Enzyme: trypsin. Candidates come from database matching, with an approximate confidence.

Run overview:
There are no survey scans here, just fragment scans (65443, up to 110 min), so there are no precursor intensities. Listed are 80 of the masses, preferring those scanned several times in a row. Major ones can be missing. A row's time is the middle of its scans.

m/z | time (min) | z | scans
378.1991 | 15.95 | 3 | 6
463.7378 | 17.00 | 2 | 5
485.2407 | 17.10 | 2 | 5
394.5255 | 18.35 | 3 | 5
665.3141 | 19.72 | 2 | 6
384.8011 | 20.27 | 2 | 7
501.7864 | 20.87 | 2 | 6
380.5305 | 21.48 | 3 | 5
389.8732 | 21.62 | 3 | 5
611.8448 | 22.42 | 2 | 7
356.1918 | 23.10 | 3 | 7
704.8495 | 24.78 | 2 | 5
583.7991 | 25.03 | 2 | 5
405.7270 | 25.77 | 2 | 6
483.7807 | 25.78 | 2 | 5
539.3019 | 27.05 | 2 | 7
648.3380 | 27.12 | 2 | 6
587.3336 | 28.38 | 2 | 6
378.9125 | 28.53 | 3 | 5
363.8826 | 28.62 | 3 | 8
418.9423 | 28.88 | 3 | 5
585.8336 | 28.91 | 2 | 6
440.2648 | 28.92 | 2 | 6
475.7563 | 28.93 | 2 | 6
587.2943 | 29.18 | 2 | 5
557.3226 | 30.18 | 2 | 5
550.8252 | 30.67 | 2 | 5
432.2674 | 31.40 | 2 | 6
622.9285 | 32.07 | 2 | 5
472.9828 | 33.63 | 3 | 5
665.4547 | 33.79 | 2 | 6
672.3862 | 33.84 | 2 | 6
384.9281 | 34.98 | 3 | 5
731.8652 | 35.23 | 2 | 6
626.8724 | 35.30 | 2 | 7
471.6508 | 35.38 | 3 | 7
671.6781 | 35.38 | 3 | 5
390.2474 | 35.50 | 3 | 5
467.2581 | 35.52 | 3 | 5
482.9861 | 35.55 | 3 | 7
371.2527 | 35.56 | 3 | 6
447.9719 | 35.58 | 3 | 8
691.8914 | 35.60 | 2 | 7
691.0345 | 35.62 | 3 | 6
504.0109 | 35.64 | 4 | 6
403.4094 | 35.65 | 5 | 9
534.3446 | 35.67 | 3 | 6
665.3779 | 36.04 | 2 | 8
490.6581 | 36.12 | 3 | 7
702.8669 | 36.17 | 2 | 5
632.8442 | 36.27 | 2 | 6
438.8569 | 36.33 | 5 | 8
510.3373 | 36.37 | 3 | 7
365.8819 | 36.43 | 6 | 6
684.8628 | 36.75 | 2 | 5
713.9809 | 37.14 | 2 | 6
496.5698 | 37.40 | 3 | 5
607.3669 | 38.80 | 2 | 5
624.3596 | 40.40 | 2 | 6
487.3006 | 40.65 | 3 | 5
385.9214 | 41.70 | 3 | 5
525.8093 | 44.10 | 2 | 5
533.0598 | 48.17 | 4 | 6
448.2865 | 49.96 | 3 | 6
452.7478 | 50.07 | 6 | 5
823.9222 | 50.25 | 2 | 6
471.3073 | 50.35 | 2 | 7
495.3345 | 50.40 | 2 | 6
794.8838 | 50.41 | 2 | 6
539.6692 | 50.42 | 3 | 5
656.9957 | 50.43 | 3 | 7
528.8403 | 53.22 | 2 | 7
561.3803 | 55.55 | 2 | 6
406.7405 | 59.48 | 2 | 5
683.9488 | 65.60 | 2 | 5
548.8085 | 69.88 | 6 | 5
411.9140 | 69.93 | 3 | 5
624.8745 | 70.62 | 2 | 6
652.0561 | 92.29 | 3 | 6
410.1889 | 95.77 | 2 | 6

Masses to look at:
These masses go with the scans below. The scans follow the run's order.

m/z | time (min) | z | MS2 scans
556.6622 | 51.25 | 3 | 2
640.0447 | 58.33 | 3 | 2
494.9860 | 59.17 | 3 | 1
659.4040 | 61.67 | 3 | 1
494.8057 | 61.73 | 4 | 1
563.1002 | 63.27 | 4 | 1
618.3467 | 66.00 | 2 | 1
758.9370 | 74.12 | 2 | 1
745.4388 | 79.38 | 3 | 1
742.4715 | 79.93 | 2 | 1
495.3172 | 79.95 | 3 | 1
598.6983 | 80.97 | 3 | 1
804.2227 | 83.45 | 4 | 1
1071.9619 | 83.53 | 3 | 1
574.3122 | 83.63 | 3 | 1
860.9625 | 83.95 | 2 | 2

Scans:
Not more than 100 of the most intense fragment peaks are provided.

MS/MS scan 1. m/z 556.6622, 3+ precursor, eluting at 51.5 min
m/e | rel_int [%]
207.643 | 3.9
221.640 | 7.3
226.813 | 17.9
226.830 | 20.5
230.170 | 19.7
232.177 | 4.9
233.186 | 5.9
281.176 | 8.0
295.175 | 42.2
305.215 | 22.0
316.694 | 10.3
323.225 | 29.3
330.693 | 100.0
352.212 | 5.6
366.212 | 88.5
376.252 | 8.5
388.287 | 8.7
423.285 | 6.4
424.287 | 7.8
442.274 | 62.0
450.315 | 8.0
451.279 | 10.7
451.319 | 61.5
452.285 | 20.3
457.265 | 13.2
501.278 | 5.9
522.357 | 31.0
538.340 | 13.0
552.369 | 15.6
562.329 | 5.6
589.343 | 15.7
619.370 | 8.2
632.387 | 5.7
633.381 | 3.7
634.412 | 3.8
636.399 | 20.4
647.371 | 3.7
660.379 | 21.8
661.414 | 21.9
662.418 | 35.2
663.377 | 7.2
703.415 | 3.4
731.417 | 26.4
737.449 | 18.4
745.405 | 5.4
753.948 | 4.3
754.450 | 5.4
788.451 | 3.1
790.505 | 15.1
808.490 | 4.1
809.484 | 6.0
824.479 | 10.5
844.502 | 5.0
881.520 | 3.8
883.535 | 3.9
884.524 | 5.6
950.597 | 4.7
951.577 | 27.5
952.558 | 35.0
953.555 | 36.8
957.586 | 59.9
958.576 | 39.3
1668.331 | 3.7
ID: [+304.2071]-HFAALSTNAK[+304.2071] - high, 99%
Assignments: {"b1^2": 221.640, "b2^2": 295.175, "whole tag": 305.215, "b3^2": 330.693, "b4^2": 366.212, "b1": 442.274, "y1": 451.319, "b6-18^2": 457.265, "y2": 522.357, "b2": 589.343, "y3-17": 619.370, "a3": 632.387, "y3": 636.399, "b3": 660.379, "b4": 731.417, "y4": 737.449, "y5": 824.479, "b5": 844.502}

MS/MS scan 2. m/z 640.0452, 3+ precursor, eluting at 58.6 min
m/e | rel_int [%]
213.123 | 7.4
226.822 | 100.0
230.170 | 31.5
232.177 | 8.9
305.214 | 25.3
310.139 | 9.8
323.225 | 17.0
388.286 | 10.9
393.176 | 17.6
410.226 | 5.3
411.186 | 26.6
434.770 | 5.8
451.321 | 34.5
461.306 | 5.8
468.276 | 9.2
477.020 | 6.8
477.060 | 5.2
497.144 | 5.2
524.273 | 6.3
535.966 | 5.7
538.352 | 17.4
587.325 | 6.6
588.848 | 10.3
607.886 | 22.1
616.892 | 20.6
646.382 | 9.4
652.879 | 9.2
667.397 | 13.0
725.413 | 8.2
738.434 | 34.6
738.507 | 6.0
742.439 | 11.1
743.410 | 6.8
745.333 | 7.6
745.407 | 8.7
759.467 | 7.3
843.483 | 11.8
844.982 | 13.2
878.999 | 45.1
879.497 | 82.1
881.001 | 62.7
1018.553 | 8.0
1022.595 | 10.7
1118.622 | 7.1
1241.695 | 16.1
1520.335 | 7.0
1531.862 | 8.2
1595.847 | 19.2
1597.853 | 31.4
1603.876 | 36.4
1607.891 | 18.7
ID: [+304.2071]-YK[+304.2071]FEQYK[+304.2071] - fairly high, 90%
Assignments: {"whole tag": 305.214, "y1": 451.321, "b1": 468.276, "b4^2": 588.848, "b5^2": 652.879, "y3-17": 725.413, "y3": 742.439, "y5": 1018.553}

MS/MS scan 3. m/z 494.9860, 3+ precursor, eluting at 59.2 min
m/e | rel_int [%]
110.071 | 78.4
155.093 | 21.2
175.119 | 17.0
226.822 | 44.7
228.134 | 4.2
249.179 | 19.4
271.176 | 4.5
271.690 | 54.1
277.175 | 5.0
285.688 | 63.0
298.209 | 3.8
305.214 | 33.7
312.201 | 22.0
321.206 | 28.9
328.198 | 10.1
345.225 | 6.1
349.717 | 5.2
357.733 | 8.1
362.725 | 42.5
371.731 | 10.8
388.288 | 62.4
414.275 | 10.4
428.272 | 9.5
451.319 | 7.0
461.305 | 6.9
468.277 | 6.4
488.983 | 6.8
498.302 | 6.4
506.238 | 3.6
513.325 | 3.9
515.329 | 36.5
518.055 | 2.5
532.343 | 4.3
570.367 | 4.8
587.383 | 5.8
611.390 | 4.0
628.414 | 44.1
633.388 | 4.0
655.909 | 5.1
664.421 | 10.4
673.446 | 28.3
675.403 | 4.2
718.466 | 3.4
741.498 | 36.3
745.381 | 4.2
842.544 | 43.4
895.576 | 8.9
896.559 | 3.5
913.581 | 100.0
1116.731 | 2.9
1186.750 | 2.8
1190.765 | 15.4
ID: HK[+304.2071]ATLLGLGLR - high, 99%
Assignments: {"imm. H": 110.071, "y1": 175.119, "internal GLG": 228.134, "y2-17": 271.176, "b2-17^2": 277.175, "b2^2": 285.688, "whole tag": 305.214, "b3-18^2": 312.201, "b3^2": 321.206, "y3-17": 328.198, "y3": 345.225, "b4-18^2": 362.725, "b4^2": 371.731, "b5^2": 428.272, "parent-18^3": 488.983, "y5-17": 498.302, "b7^2": 513.325, "y5": 515.329, "b2": 570.367, "y6-17": 611.390, "y6": 628.414, "y10^2": 673.446, "y7": 741.498, "y8": 842.544, "y9-18": 895.576, "y9-17": 896.559, "y9": 913.581}

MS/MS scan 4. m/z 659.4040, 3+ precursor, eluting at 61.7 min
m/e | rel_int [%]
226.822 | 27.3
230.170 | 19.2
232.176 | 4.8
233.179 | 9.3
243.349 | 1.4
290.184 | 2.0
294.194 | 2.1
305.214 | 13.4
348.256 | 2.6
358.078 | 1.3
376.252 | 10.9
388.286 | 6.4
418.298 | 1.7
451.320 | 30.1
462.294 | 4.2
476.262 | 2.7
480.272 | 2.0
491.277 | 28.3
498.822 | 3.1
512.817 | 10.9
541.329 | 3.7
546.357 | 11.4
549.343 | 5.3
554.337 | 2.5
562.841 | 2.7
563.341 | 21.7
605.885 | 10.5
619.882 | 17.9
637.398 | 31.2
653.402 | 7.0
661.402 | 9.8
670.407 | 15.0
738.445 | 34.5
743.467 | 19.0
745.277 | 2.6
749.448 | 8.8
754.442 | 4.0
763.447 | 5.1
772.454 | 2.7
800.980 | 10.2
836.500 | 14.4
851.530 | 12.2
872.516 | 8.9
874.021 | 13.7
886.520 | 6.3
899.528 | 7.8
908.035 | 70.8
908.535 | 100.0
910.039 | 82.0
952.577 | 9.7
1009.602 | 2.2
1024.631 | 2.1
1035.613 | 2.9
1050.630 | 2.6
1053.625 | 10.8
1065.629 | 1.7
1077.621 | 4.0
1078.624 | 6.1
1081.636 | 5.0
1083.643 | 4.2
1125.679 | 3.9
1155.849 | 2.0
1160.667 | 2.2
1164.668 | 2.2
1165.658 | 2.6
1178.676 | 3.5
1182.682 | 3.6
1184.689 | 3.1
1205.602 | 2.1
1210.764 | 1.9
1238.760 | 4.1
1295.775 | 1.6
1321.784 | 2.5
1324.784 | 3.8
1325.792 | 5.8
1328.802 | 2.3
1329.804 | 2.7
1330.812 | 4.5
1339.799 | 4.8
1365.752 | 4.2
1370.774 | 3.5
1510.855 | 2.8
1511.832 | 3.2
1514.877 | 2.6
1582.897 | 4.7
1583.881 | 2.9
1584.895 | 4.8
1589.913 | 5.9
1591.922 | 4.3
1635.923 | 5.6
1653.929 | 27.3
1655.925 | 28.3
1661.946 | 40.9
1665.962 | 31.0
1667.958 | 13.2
ID: [+304.2071]-ADK[+304.2071]TTLTWK[+304.2071] - high, 99%
Assignments: {"whole tag": 305.214, "a1": 348.256, "b1": 376.252, "y1": 451.320, "b3^2": 462.294, "b2": 491.277, "b4^2": 512.817, "b5-18^2": 554.337, "b5^2": 563.341, "b6^2": 619.882, "y2": 637.398, "parent-18^3": 653.402, "b7-18^2": 661.402, "b7^2": 670.407, "y3": 738.445, "y7^2": 743.467, "b8-18^2": 754.442, "b8^2": 763.447, "y8^2": 800.980, "y4": 851.530, "y5": 952.577, "b4": 1024.631, "y6-18": 1035.613, "y6": 1053.625, "b5": 1125.679, "a6": 1210.764, "b6": 1238.760, "b7-18": 1321.784, "b7": 1339.799}

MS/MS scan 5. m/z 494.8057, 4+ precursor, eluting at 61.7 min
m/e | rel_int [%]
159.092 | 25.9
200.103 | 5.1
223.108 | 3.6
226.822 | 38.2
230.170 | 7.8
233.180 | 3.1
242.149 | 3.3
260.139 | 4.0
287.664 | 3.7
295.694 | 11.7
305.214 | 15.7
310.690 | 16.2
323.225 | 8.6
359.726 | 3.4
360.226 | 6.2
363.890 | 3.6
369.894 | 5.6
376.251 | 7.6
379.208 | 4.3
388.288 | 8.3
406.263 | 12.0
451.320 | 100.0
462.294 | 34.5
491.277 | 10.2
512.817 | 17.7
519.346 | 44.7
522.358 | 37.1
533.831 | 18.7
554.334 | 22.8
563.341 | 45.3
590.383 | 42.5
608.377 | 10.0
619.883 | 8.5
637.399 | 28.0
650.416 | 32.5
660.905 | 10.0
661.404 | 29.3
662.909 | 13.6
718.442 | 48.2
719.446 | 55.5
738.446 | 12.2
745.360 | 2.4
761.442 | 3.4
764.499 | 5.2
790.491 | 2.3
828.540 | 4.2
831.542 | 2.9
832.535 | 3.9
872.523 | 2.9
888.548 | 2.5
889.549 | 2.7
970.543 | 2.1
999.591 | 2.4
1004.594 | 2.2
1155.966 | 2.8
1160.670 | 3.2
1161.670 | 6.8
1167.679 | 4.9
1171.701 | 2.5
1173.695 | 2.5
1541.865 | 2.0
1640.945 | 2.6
Same neutral mass as scan 4, in a different charge state and at about the same time. Shared peaks include scan 4's b2, b3^2, b4^2, b5^2, b6^2, y1, y2 and y3.
ID: [+304.2071]-ADK[+304.2071]TTLTWK[+304.2071] - high, 99%
Assignments: {"imm. W": 159.092, "whole tag": 305.214, "y2-17^2": 310.690, "b1": 376.251, "y1": 451.320, "b3^2": 462.294, "b2": 491.277, "b4^2": 512.817, "b5-18^2": 554.334, "b5^2": 563.341, "b6^2": 619.883, "y2": 637.399, "b7-18^2": 661.404, "y3": 738.446}

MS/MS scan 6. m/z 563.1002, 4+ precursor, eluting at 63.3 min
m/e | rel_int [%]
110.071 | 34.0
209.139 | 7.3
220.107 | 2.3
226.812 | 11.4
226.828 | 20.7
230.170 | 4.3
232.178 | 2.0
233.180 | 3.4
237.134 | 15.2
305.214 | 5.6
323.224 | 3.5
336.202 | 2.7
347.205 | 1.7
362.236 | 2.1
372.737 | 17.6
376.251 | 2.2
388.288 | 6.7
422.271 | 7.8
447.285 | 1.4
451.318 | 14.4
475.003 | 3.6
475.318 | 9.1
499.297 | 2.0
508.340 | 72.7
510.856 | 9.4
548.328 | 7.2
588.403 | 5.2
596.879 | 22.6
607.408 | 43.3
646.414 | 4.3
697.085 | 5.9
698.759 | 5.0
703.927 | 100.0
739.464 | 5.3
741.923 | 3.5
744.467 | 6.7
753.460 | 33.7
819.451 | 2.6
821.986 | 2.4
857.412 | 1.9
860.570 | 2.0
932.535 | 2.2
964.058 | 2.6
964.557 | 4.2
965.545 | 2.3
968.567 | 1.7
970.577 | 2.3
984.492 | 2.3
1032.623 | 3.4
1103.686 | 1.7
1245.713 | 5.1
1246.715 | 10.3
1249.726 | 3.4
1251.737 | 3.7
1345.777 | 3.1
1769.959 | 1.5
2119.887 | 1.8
ID: [+304.2071]-GLLK[+304.2071]GDVDVHVGK[+304.2071] - high, 99%
Assignments: {"imm. H": 110.071, "internal VH-28": 209.139, "internal VH": 237.134, "whole tag": 305.214, "internal VHV": 336.202, "b1": 362.236, "y4^2": 372.737, "y5^2": 422.271, "y1": 451.318, "b2": 475.318, "y2": 508.340, "b4^2": 510.856, "b10^3": 548.328, "b3": 588.403, "b6^2": 596.879, "y3": 607.408, "b7^2": 646.414, "b8^2": 703.927, "y4": 744.467, "b9^2": 753.460, "b10^2": 821.986}

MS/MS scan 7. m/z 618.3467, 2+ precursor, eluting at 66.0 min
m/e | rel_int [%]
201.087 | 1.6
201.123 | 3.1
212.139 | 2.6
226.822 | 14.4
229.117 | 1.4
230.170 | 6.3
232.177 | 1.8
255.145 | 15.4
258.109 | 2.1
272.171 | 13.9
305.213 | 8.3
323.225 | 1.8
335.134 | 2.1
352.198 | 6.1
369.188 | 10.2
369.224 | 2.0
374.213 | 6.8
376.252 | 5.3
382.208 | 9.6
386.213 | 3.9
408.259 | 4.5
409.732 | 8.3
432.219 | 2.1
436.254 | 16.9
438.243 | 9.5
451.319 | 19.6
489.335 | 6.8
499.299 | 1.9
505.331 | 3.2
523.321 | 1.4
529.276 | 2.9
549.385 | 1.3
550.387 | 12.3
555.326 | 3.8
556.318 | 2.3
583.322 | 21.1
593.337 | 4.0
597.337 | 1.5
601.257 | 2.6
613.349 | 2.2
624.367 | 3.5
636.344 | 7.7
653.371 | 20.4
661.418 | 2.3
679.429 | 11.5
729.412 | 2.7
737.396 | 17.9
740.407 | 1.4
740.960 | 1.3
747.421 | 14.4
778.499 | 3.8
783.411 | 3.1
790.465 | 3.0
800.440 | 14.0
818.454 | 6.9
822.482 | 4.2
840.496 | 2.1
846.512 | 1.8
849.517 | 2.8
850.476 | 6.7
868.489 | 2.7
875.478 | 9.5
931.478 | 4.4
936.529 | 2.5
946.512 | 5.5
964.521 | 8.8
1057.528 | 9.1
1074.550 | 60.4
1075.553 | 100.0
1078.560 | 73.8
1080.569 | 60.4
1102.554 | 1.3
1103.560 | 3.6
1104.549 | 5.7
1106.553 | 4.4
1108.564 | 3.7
ID: [+304.2071]-MFPGINPR - high, 99%
Assignments: {"y2-17": 255.145, "y2": 272.171, "whole tag": 305.213, "y3-17": 369.188, "internal PGIN": 382.208, "y3": 386.213, "a1": 408.259, "b1": 436.254, "y4": 499.299, "a2": 555.326, "y5": 556.318, "b2": 583.322, "y6-17": 636.344, "y6": 653.371, "b4": 737.396, "y7-17": 783.411, "y7": 800.440, "a5": 822.482, "b5": 850.476, "a6": 936.529, "b6-18": 946.512, "b6": 964.521}
Looks chimeric with: [+304.2071]-ALEEAGAEVEVK[+304.2071] (3+, m/z 618.36): y1 451.319, b2 489.335, y2 550.387, y3 679.429, b4 747.421, y4 778.499, b5 818.454, b6 875.478, b8 1075.553

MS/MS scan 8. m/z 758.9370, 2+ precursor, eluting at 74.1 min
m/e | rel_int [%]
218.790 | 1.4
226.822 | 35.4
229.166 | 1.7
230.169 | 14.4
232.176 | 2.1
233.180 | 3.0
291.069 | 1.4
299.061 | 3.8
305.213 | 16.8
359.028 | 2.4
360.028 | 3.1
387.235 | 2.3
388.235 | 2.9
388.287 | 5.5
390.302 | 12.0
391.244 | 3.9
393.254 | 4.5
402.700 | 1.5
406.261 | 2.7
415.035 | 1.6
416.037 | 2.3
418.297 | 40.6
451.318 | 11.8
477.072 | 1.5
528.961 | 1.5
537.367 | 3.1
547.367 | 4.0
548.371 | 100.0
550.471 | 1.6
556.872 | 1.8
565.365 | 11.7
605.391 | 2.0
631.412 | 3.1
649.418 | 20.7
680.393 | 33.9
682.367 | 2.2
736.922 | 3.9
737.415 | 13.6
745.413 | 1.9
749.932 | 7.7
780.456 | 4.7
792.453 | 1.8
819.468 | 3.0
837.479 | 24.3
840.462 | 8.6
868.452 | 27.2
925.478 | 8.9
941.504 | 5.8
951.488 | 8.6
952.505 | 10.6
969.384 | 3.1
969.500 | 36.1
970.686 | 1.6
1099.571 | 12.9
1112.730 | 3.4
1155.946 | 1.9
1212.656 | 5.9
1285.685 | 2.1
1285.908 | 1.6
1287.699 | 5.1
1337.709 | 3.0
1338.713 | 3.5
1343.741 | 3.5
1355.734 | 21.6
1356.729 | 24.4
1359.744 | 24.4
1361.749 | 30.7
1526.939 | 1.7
ID: [+304.2071]-LFDGMTPK[+304.2071] - high, 99%
Assignments: {"whole tag": 305.213, "a1": 390.302, "b1": 418.297, "y1": 451.318, "a2": 537.367, "y2": 548.371, "b2": 565.365, "y3-18": 631.412, "y3": 649.418, "b3": 680.393, "b4": 737.415, "parent-18^2": 749.932, "y4": 780.456, "y5-18": 819.468, "y5": 837.479, "a5": 840.462, "b5": 868.452, "a6": 941.504, "b6-18": 951.488, "y6": 952.505, "b6": 969.500, "y7": 1099.571}

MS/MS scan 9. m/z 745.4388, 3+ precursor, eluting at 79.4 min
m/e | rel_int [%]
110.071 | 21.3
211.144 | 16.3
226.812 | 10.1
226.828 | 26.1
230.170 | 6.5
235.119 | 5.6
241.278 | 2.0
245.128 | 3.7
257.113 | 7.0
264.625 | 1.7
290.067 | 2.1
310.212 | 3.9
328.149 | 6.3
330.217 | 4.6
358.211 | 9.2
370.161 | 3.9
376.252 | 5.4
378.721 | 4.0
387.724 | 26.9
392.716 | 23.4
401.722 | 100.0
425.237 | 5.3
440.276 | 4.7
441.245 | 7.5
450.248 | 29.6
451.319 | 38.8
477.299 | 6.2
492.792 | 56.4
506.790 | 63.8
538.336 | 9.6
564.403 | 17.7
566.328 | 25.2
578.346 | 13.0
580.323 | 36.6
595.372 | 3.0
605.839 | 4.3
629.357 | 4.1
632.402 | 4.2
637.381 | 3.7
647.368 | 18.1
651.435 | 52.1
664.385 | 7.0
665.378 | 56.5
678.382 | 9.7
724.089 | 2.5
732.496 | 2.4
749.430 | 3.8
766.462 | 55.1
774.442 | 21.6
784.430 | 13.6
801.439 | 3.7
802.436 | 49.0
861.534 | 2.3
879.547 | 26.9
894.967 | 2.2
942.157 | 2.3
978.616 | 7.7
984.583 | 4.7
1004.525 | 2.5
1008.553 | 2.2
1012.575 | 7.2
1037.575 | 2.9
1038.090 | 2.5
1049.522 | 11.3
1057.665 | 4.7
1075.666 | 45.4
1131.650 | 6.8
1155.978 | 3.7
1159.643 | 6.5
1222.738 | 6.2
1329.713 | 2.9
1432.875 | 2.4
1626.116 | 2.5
ID: [+304.2071]-ATTSHPLFPVLN[+0.9840]SLK[+304.2071] - high, 99%
Assignments: {"imm. H": 110.071, "internal PL": 211.144, "internal HP": 235.119, "internal FP": 245.128, "internal PVL": 310.212, "internal PLF": 358.211, "b1": 376.252, "b5-18^2": 392.716, "b5^2": 401.722, "internal PVLN[+0.9840]": 425.237, "y5^2": 440.276, "b6-18^2": 441.245, "b6^2": 450.248, "y1": 451.319, "b2": 477.299, "b7^2": 506.790, "y7^2": 538.336, "y2": 564.403, "b3": 578.346, "b8^2": 580.323, "a4": 637.381, "b4-18": 647.368, "y3": 651.435, "b4": 665.378, "b10^2": 678.382, "y4-17": 749.430, "y4": 766.462, "a5": 774.442, "b5-18": 784.430, "b5": 802.436, "y5-18": 861.534, "y5": 879.547, "y6": 978.616, "a7": 984.583, "b7": 1012.575, "y7-18": 1057.665, "y7": 1075.666, "a8": 1131.650, "b8": 1159.643, "y8": 1222.738, "y10": 1432.875}

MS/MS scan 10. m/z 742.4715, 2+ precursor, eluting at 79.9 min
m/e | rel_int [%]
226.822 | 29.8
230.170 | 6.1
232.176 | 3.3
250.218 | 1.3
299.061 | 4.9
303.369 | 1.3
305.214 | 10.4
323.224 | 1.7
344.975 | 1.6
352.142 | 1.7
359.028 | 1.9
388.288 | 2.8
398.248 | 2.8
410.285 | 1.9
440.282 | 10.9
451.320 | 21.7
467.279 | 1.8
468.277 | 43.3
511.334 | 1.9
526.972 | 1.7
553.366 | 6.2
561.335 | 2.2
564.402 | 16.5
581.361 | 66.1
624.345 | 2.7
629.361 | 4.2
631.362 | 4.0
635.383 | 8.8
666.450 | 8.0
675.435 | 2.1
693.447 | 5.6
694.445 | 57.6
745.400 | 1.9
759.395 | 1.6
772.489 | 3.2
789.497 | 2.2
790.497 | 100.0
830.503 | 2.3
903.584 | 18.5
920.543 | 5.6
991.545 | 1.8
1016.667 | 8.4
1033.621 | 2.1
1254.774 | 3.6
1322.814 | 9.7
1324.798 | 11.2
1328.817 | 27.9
ID: [+304.2071]-YIIPELK[+304.2071] - high, 99%
Assignments: {"whole tag": 305.214, "a1": 440.282, "y1": 451.320, "b1": 468.277, "a2": 553.366, "y2": 564.402, "b2": 581.361, "a3": 666.450, "y3-18": 675.435, "y3": 693.447, "b3": 694.445, "y4-18": 772.489, "y4": 790.497, "y5": 903.584, "b5": 920.543, "y6": 1016.667, "b6": 1033.621}

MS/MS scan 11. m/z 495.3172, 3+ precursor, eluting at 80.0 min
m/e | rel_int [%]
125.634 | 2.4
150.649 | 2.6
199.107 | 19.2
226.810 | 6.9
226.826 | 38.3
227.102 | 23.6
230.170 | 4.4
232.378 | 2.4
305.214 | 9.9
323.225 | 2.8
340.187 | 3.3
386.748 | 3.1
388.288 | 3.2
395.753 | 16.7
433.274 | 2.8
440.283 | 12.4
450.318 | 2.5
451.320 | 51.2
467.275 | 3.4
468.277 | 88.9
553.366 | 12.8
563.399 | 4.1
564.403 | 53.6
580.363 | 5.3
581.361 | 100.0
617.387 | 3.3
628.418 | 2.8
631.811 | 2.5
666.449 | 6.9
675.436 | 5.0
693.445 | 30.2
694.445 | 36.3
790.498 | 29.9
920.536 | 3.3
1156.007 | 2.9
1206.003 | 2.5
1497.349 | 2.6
The same neutral mass as scan 10, at another charge and at about the same time. Shared peaks include that scan's b1, b2, b3, b5, y1, y2, y3 and y4.
ID: [+304.2071]-YIIPELK[+304.2071] - high, 99%
Assignments: {"internal PE-28": 199.107, "internal PE": 227.102, "whole tag": 305.214, "internal IPE": 340.187, "y4-18^2": 386.748, "y4^2": 395.753, "a1": 440.283, "y1": 451.320, "b1": 468.277, "a2": 553.366, "y2": 564.403, "b2": 581.361, "a3": 666.449, "y3-18": 675.436, "y3": 693.445, "b3": 694.445, "y4": 790.498, "b5": 920.536}

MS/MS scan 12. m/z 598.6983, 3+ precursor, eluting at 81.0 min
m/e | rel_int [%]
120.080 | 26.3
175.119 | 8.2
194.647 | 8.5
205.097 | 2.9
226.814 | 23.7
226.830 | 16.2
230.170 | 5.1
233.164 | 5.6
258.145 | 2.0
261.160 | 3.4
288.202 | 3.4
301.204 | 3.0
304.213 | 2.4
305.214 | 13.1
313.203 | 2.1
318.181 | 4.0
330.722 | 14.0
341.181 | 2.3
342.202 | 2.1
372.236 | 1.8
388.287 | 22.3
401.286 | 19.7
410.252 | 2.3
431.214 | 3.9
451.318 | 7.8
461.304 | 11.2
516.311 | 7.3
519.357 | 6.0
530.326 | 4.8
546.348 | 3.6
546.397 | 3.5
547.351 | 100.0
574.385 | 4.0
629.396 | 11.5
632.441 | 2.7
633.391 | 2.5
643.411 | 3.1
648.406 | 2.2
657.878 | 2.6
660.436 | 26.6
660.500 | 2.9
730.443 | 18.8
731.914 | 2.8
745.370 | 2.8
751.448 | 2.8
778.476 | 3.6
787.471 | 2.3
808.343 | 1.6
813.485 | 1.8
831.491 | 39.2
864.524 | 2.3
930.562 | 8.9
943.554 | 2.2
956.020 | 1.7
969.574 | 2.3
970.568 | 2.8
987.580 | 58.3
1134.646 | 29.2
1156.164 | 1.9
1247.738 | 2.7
ID: NK[+304.2071]LFGVTTLDIIR - high, 99%
Assignments: {"imm. F": 120.080, "y1": 175.119, "internal FG": 205.097, "internal LF-28": 233.164, "internal GVT": 258.145, "internal LF": 261.160, "y2": 288.202, "whole tag": 305.214, "internal LFG": 318.181, "b3^2": 330.722, "internal LDI": 342.202, "y3": 401.286, "internal TTLD": 431.214, "y4": 516.311, "a2": 519.357, "b2-17": 530.326, "b2": 547.351, "y5": 629.396, "a3": 632.441, "b3-17": 643.411, "b3": 660.436, "y6": 730.443, "y7-18": 813.485, "y7": 831.491, "b5": 864.524, "y8": 930.562, "y9-18": 969.574, "y9": 987.580, "y10": 1134.646, "y11": 1247.738}

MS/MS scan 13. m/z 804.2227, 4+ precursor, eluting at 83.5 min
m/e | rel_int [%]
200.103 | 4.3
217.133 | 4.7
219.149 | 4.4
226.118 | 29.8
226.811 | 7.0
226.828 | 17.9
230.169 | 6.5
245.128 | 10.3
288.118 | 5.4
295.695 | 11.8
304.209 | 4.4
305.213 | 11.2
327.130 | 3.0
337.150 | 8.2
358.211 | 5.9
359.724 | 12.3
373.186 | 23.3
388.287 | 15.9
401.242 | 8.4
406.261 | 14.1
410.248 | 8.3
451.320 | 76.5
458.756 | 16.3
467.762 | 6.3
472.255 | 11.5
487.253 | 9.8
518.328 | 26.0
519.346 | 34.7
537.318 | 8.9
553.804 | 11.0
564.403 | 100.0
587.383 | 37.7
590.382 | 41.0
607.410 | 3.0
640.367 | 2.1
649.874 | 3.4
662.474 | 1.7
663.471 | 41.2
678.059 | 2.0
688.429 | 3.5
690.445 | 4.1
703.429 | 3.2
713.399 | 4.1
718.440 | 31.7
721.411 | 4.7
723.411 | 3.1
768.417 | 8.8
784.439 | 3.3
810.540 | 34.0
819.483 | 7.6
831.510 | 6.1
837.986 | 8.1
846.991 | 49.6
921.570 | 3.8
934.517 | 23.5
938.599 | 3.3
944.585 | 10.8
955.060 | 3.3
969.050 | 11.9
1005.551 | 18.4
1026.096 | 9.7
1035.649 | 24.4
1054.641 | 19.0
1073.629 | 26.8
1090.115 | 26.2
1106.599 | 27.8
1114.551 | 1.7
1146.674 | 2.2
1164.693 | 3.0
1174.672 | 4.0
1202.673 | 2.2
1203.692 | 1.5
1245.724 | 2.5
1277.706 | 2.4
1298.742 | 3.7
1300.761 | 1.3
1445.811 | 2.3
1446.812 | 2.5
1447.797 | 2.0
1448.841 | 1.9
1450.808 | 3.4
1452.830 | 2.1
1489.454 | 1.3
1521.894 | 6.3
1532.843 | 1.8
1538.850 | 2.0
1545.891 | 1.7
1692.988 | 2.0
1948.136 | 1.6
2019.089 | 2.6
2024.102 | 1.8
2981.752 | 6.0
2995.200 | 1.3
ID: [+304.2071]-TIAQTDATPGK[+304.2071]PFIEPQFVLK[+304.2071] - high, 99%
Assignments: {"internal AQ": 200.103, "internal PF-28": 217.133, "internal PQ": 226.118, "internal PF": 245.128, "internal TDA": 288.118, "whole tag": 305.213, "internal PFI": 358.211, "internal PQF": 373.186, "b1": 406.261, "y1": 451.320, "internal PQFV": 472.255, "internal PFIE": 487.253, "y6^2": 518.328, "b2": 519.346, "y2": 564.403, "internal PGK[+304.2071]": 587.383, "b3": 590.382, "y3": 663.471, "internal TPGK[+304.2071]": 688.429, "a4": 690.445, "y13^3": 703.429, "b4": 718.440, "y4": 810.540, "b5": 819.483, "b11-18^2": 837.986, "b11^2": 846.991, "y5-17": 921.570, "b6": 934.517, "y5": 938.599, "internal PGK[+304.2071]PFI": 944.585, "b13^2": 969.050, "b7": 1005.551, "y6": 1035.649, "y13^2": 1054.641, "b15^2": 1090.115, "b8": 1106.599, "y7-18": 1146.674, "y7": 1164.693, "b17^2": 1202.673, "y10": 1521.894, "b11": 1692.988}

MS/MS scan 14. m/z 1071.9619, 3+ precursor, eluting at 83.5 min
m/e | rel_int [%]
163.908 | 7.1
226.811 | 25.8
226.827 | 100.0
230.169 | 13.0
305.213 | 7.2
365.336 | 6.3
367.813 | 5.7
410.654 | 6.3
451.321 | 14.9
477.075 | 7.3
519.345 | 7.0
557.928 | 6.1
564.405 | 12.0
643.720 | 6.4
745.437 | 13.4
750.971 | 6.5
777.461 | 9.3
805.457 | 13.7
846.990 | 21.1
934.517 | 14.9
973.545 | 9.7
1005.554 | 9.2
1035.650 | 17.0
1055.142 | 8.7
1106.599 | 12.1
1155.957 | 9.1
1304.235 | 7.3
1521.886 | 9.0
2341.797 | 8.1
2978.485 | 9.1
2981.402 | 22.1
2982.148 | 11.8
Same neutral mass as scan 13, at another charge and at about the same time. The peaks in common include scan 13's b6, b7, b8, b11^2, y1, y2, y6 and y10.
ID: [+304.2071]-TIAQTDATPGK[+304.2071]PFIEPQFVLK[+304.2071] - fairly high, 90%
Assignments: {"whole tag": 305.213, "y1": 451.321, "b2": 519.345, "y2": 564.405, "b11^2": 846.990, "b6": 934.517, "b7": 1005.554, "y6": 1035.650, "b8": 1106.599, "y18-17^2": 1304.235, "y10": 1521.886}

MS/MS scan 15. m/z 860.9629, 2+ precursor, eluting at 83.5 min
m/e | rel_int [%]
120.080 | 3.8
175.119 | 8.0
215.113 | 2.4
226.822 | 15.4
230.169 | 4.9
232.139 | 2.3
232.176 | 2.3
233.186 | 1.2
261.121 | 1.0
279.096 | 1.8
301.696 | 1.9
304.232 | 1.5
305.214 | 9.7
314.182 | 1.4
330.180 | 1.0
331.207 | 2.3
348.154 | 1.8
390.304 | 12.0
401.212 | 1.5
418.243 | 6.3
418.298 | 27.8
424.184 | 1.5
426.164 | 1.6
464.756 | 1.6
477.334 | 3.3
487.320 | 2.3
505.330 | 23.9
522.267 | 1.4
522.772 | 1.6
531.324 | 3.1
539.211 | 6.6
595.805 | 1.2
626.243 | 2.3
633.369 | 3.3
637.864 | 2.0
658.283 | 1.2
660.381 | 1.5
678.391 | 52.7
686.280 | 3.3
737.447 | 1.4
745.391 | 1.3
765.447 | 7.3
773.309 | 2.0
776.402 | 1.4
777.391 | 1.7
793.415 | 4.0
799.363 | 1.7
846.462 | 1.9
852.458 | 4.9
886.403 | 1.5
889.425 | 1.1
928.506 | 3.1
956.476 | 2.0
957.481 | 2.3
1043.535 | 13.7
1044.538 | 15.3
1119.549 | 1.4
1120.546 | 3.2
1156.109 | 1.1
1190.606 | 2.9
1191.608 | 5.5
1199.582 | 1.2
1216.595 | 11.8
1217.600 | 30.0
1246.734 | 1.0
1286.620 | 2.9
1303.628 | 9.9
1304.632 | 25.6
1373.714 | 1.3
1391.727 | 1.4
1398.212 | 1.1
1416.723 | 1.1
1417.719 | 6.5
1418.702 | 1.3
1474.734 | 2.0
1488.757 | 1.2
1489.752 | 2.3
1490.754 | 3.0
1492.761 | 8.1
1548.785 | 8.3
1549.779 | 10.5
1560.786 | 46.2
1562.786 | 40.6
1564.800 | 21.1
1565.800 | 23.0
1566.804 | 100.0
ID: [+304.2071]-LSPYYDFISVGR - high, 99%
Assignments: {"imm. F": 120.080, "y1": 175.119, "y2-17": 215.113, "y2": 232.139, "whole tag": 305.214, "y3-17": 314.182, "y3": 331.207, "internal SPY": 348.154, "a1": 390.304, "y4-17": 401.212, "y4": 418.243, "b1": 418.298, "internal PYY": 424.184, "internal YDF": 426.164, "a2": 477.334, "b2-18": 487.320, "b2": 505.330, "y5": 531.324, "internal PYYD": 539.211, "y6-18": 660.381, "y6": 678.391, "internal PYYDF": 686.280, "a4": 737.447, "b4": 765.447, "y7": 793.415, "internal PYYDFI": 799.363, "parent-17^2": 852.458, "b5": 928.506, "y8": 956.476, "y8 iso1": 957.481, "b6": 1043.535, "b6 iso1": 1044.538, "y9": 1119.549, "b7": 1190.606, "y10-17": 1199.582, "y10": 1216.595, "y11": 1303.628}

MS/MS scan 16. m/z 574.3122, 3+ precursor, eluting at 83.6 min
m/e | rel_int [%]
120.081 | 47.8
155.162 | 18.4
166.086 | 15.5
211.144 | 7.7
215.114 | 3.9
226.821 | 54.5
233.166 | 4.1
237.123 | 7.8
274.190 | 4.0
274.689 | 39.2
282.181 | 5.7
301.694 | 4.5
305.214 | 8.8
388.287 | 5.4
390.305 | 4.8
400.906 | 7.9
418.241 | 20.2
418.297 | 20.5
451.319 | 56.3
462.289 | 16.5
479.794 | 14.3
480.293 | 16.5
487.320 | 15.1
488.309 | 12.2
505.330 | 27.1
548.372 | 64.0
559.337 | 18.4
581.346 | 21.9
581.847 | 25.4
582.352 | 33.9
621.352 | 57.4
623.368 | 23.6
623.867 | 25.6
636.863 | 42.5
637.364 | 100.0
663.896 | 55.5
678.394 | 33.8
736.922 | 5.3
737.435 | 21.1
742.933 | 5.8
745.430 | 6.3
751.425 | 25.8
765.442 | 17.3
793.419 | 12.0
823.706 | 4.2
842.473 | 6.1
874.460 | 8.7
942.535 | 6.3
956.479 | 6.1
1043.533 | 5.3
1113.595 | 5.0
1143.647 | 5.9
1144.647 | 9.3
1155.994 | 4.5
Same neutral mass as scan 15, at another charge and at about the same time. Recurring here: scan 15's b1, b2, b4, b6, y4, y6, y7 and y8.
ID: [+304.2071]-LSPYYDFISVGR - high, 99%
Assignments: {"imm. F": 120.081, "y2-17": 215.114, "whole tag": 305.214, "a1": 390.305, "y4": 418.241, "b1": 418.297, "b2-18": 487.320, "b2": 505.330, "y6": 678.394, "b4": 765.442, "y7": 793.419, "y8": 956.479, "b6": 1043.533}

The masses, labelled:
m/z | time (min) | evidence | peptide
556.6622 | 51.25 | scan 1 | [+304.2071]-HFAALSTNAK[+304.2071]
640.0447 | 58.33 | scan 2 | [+304.2071]-YK[+304.2071]FEQYK[+304.2071]
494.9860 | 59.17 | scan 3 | HK[+304.2071]ATLLGLGLR
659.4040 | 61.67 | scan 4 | [+304.2071]-ADK[+304.2071]TTLTWK[+304.2071]
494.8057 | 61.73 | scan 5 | [+304.2071]-ADK[+304.2071]TTLTWK[+304.2071]
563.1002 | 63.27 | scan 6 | [+304.2071]-GLLK[+304.2071]GDVDVHVGK[+304.2071]
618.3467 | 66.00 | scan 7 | [+304.2071]-MFPGINPR
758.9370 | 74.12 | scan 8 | [+304.2071]-LFDGMTPK[+304.2071]
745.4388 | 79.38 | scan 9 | [+304.2071]-ATTSHPLFPVLN[+0.9840]SLK[+304.2071]
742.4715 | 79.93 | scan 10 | [+304.2071]-YIIPELK[+304.2071]
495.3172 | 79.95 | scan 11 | [+304.2071]-YIIPELK[+304.2071]
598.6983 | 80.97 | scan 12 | NK[+304.2071]LFGVTTLDIIR
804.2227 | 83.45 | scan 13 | [+304.2071]-TIAQTDATPGK[+304.2071]PFIEPQFVLK[+304.2071]
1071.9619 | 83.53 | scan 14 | [+304.2071]-TIAQTDATPGK[+304.2071]PFIEPQFVLK[+304.2071]
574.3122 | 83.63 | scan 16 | [+304.2071]-LSPYYDFISVGR
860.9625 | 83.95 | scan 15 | [+304.2071]-LSPYYDFISVGR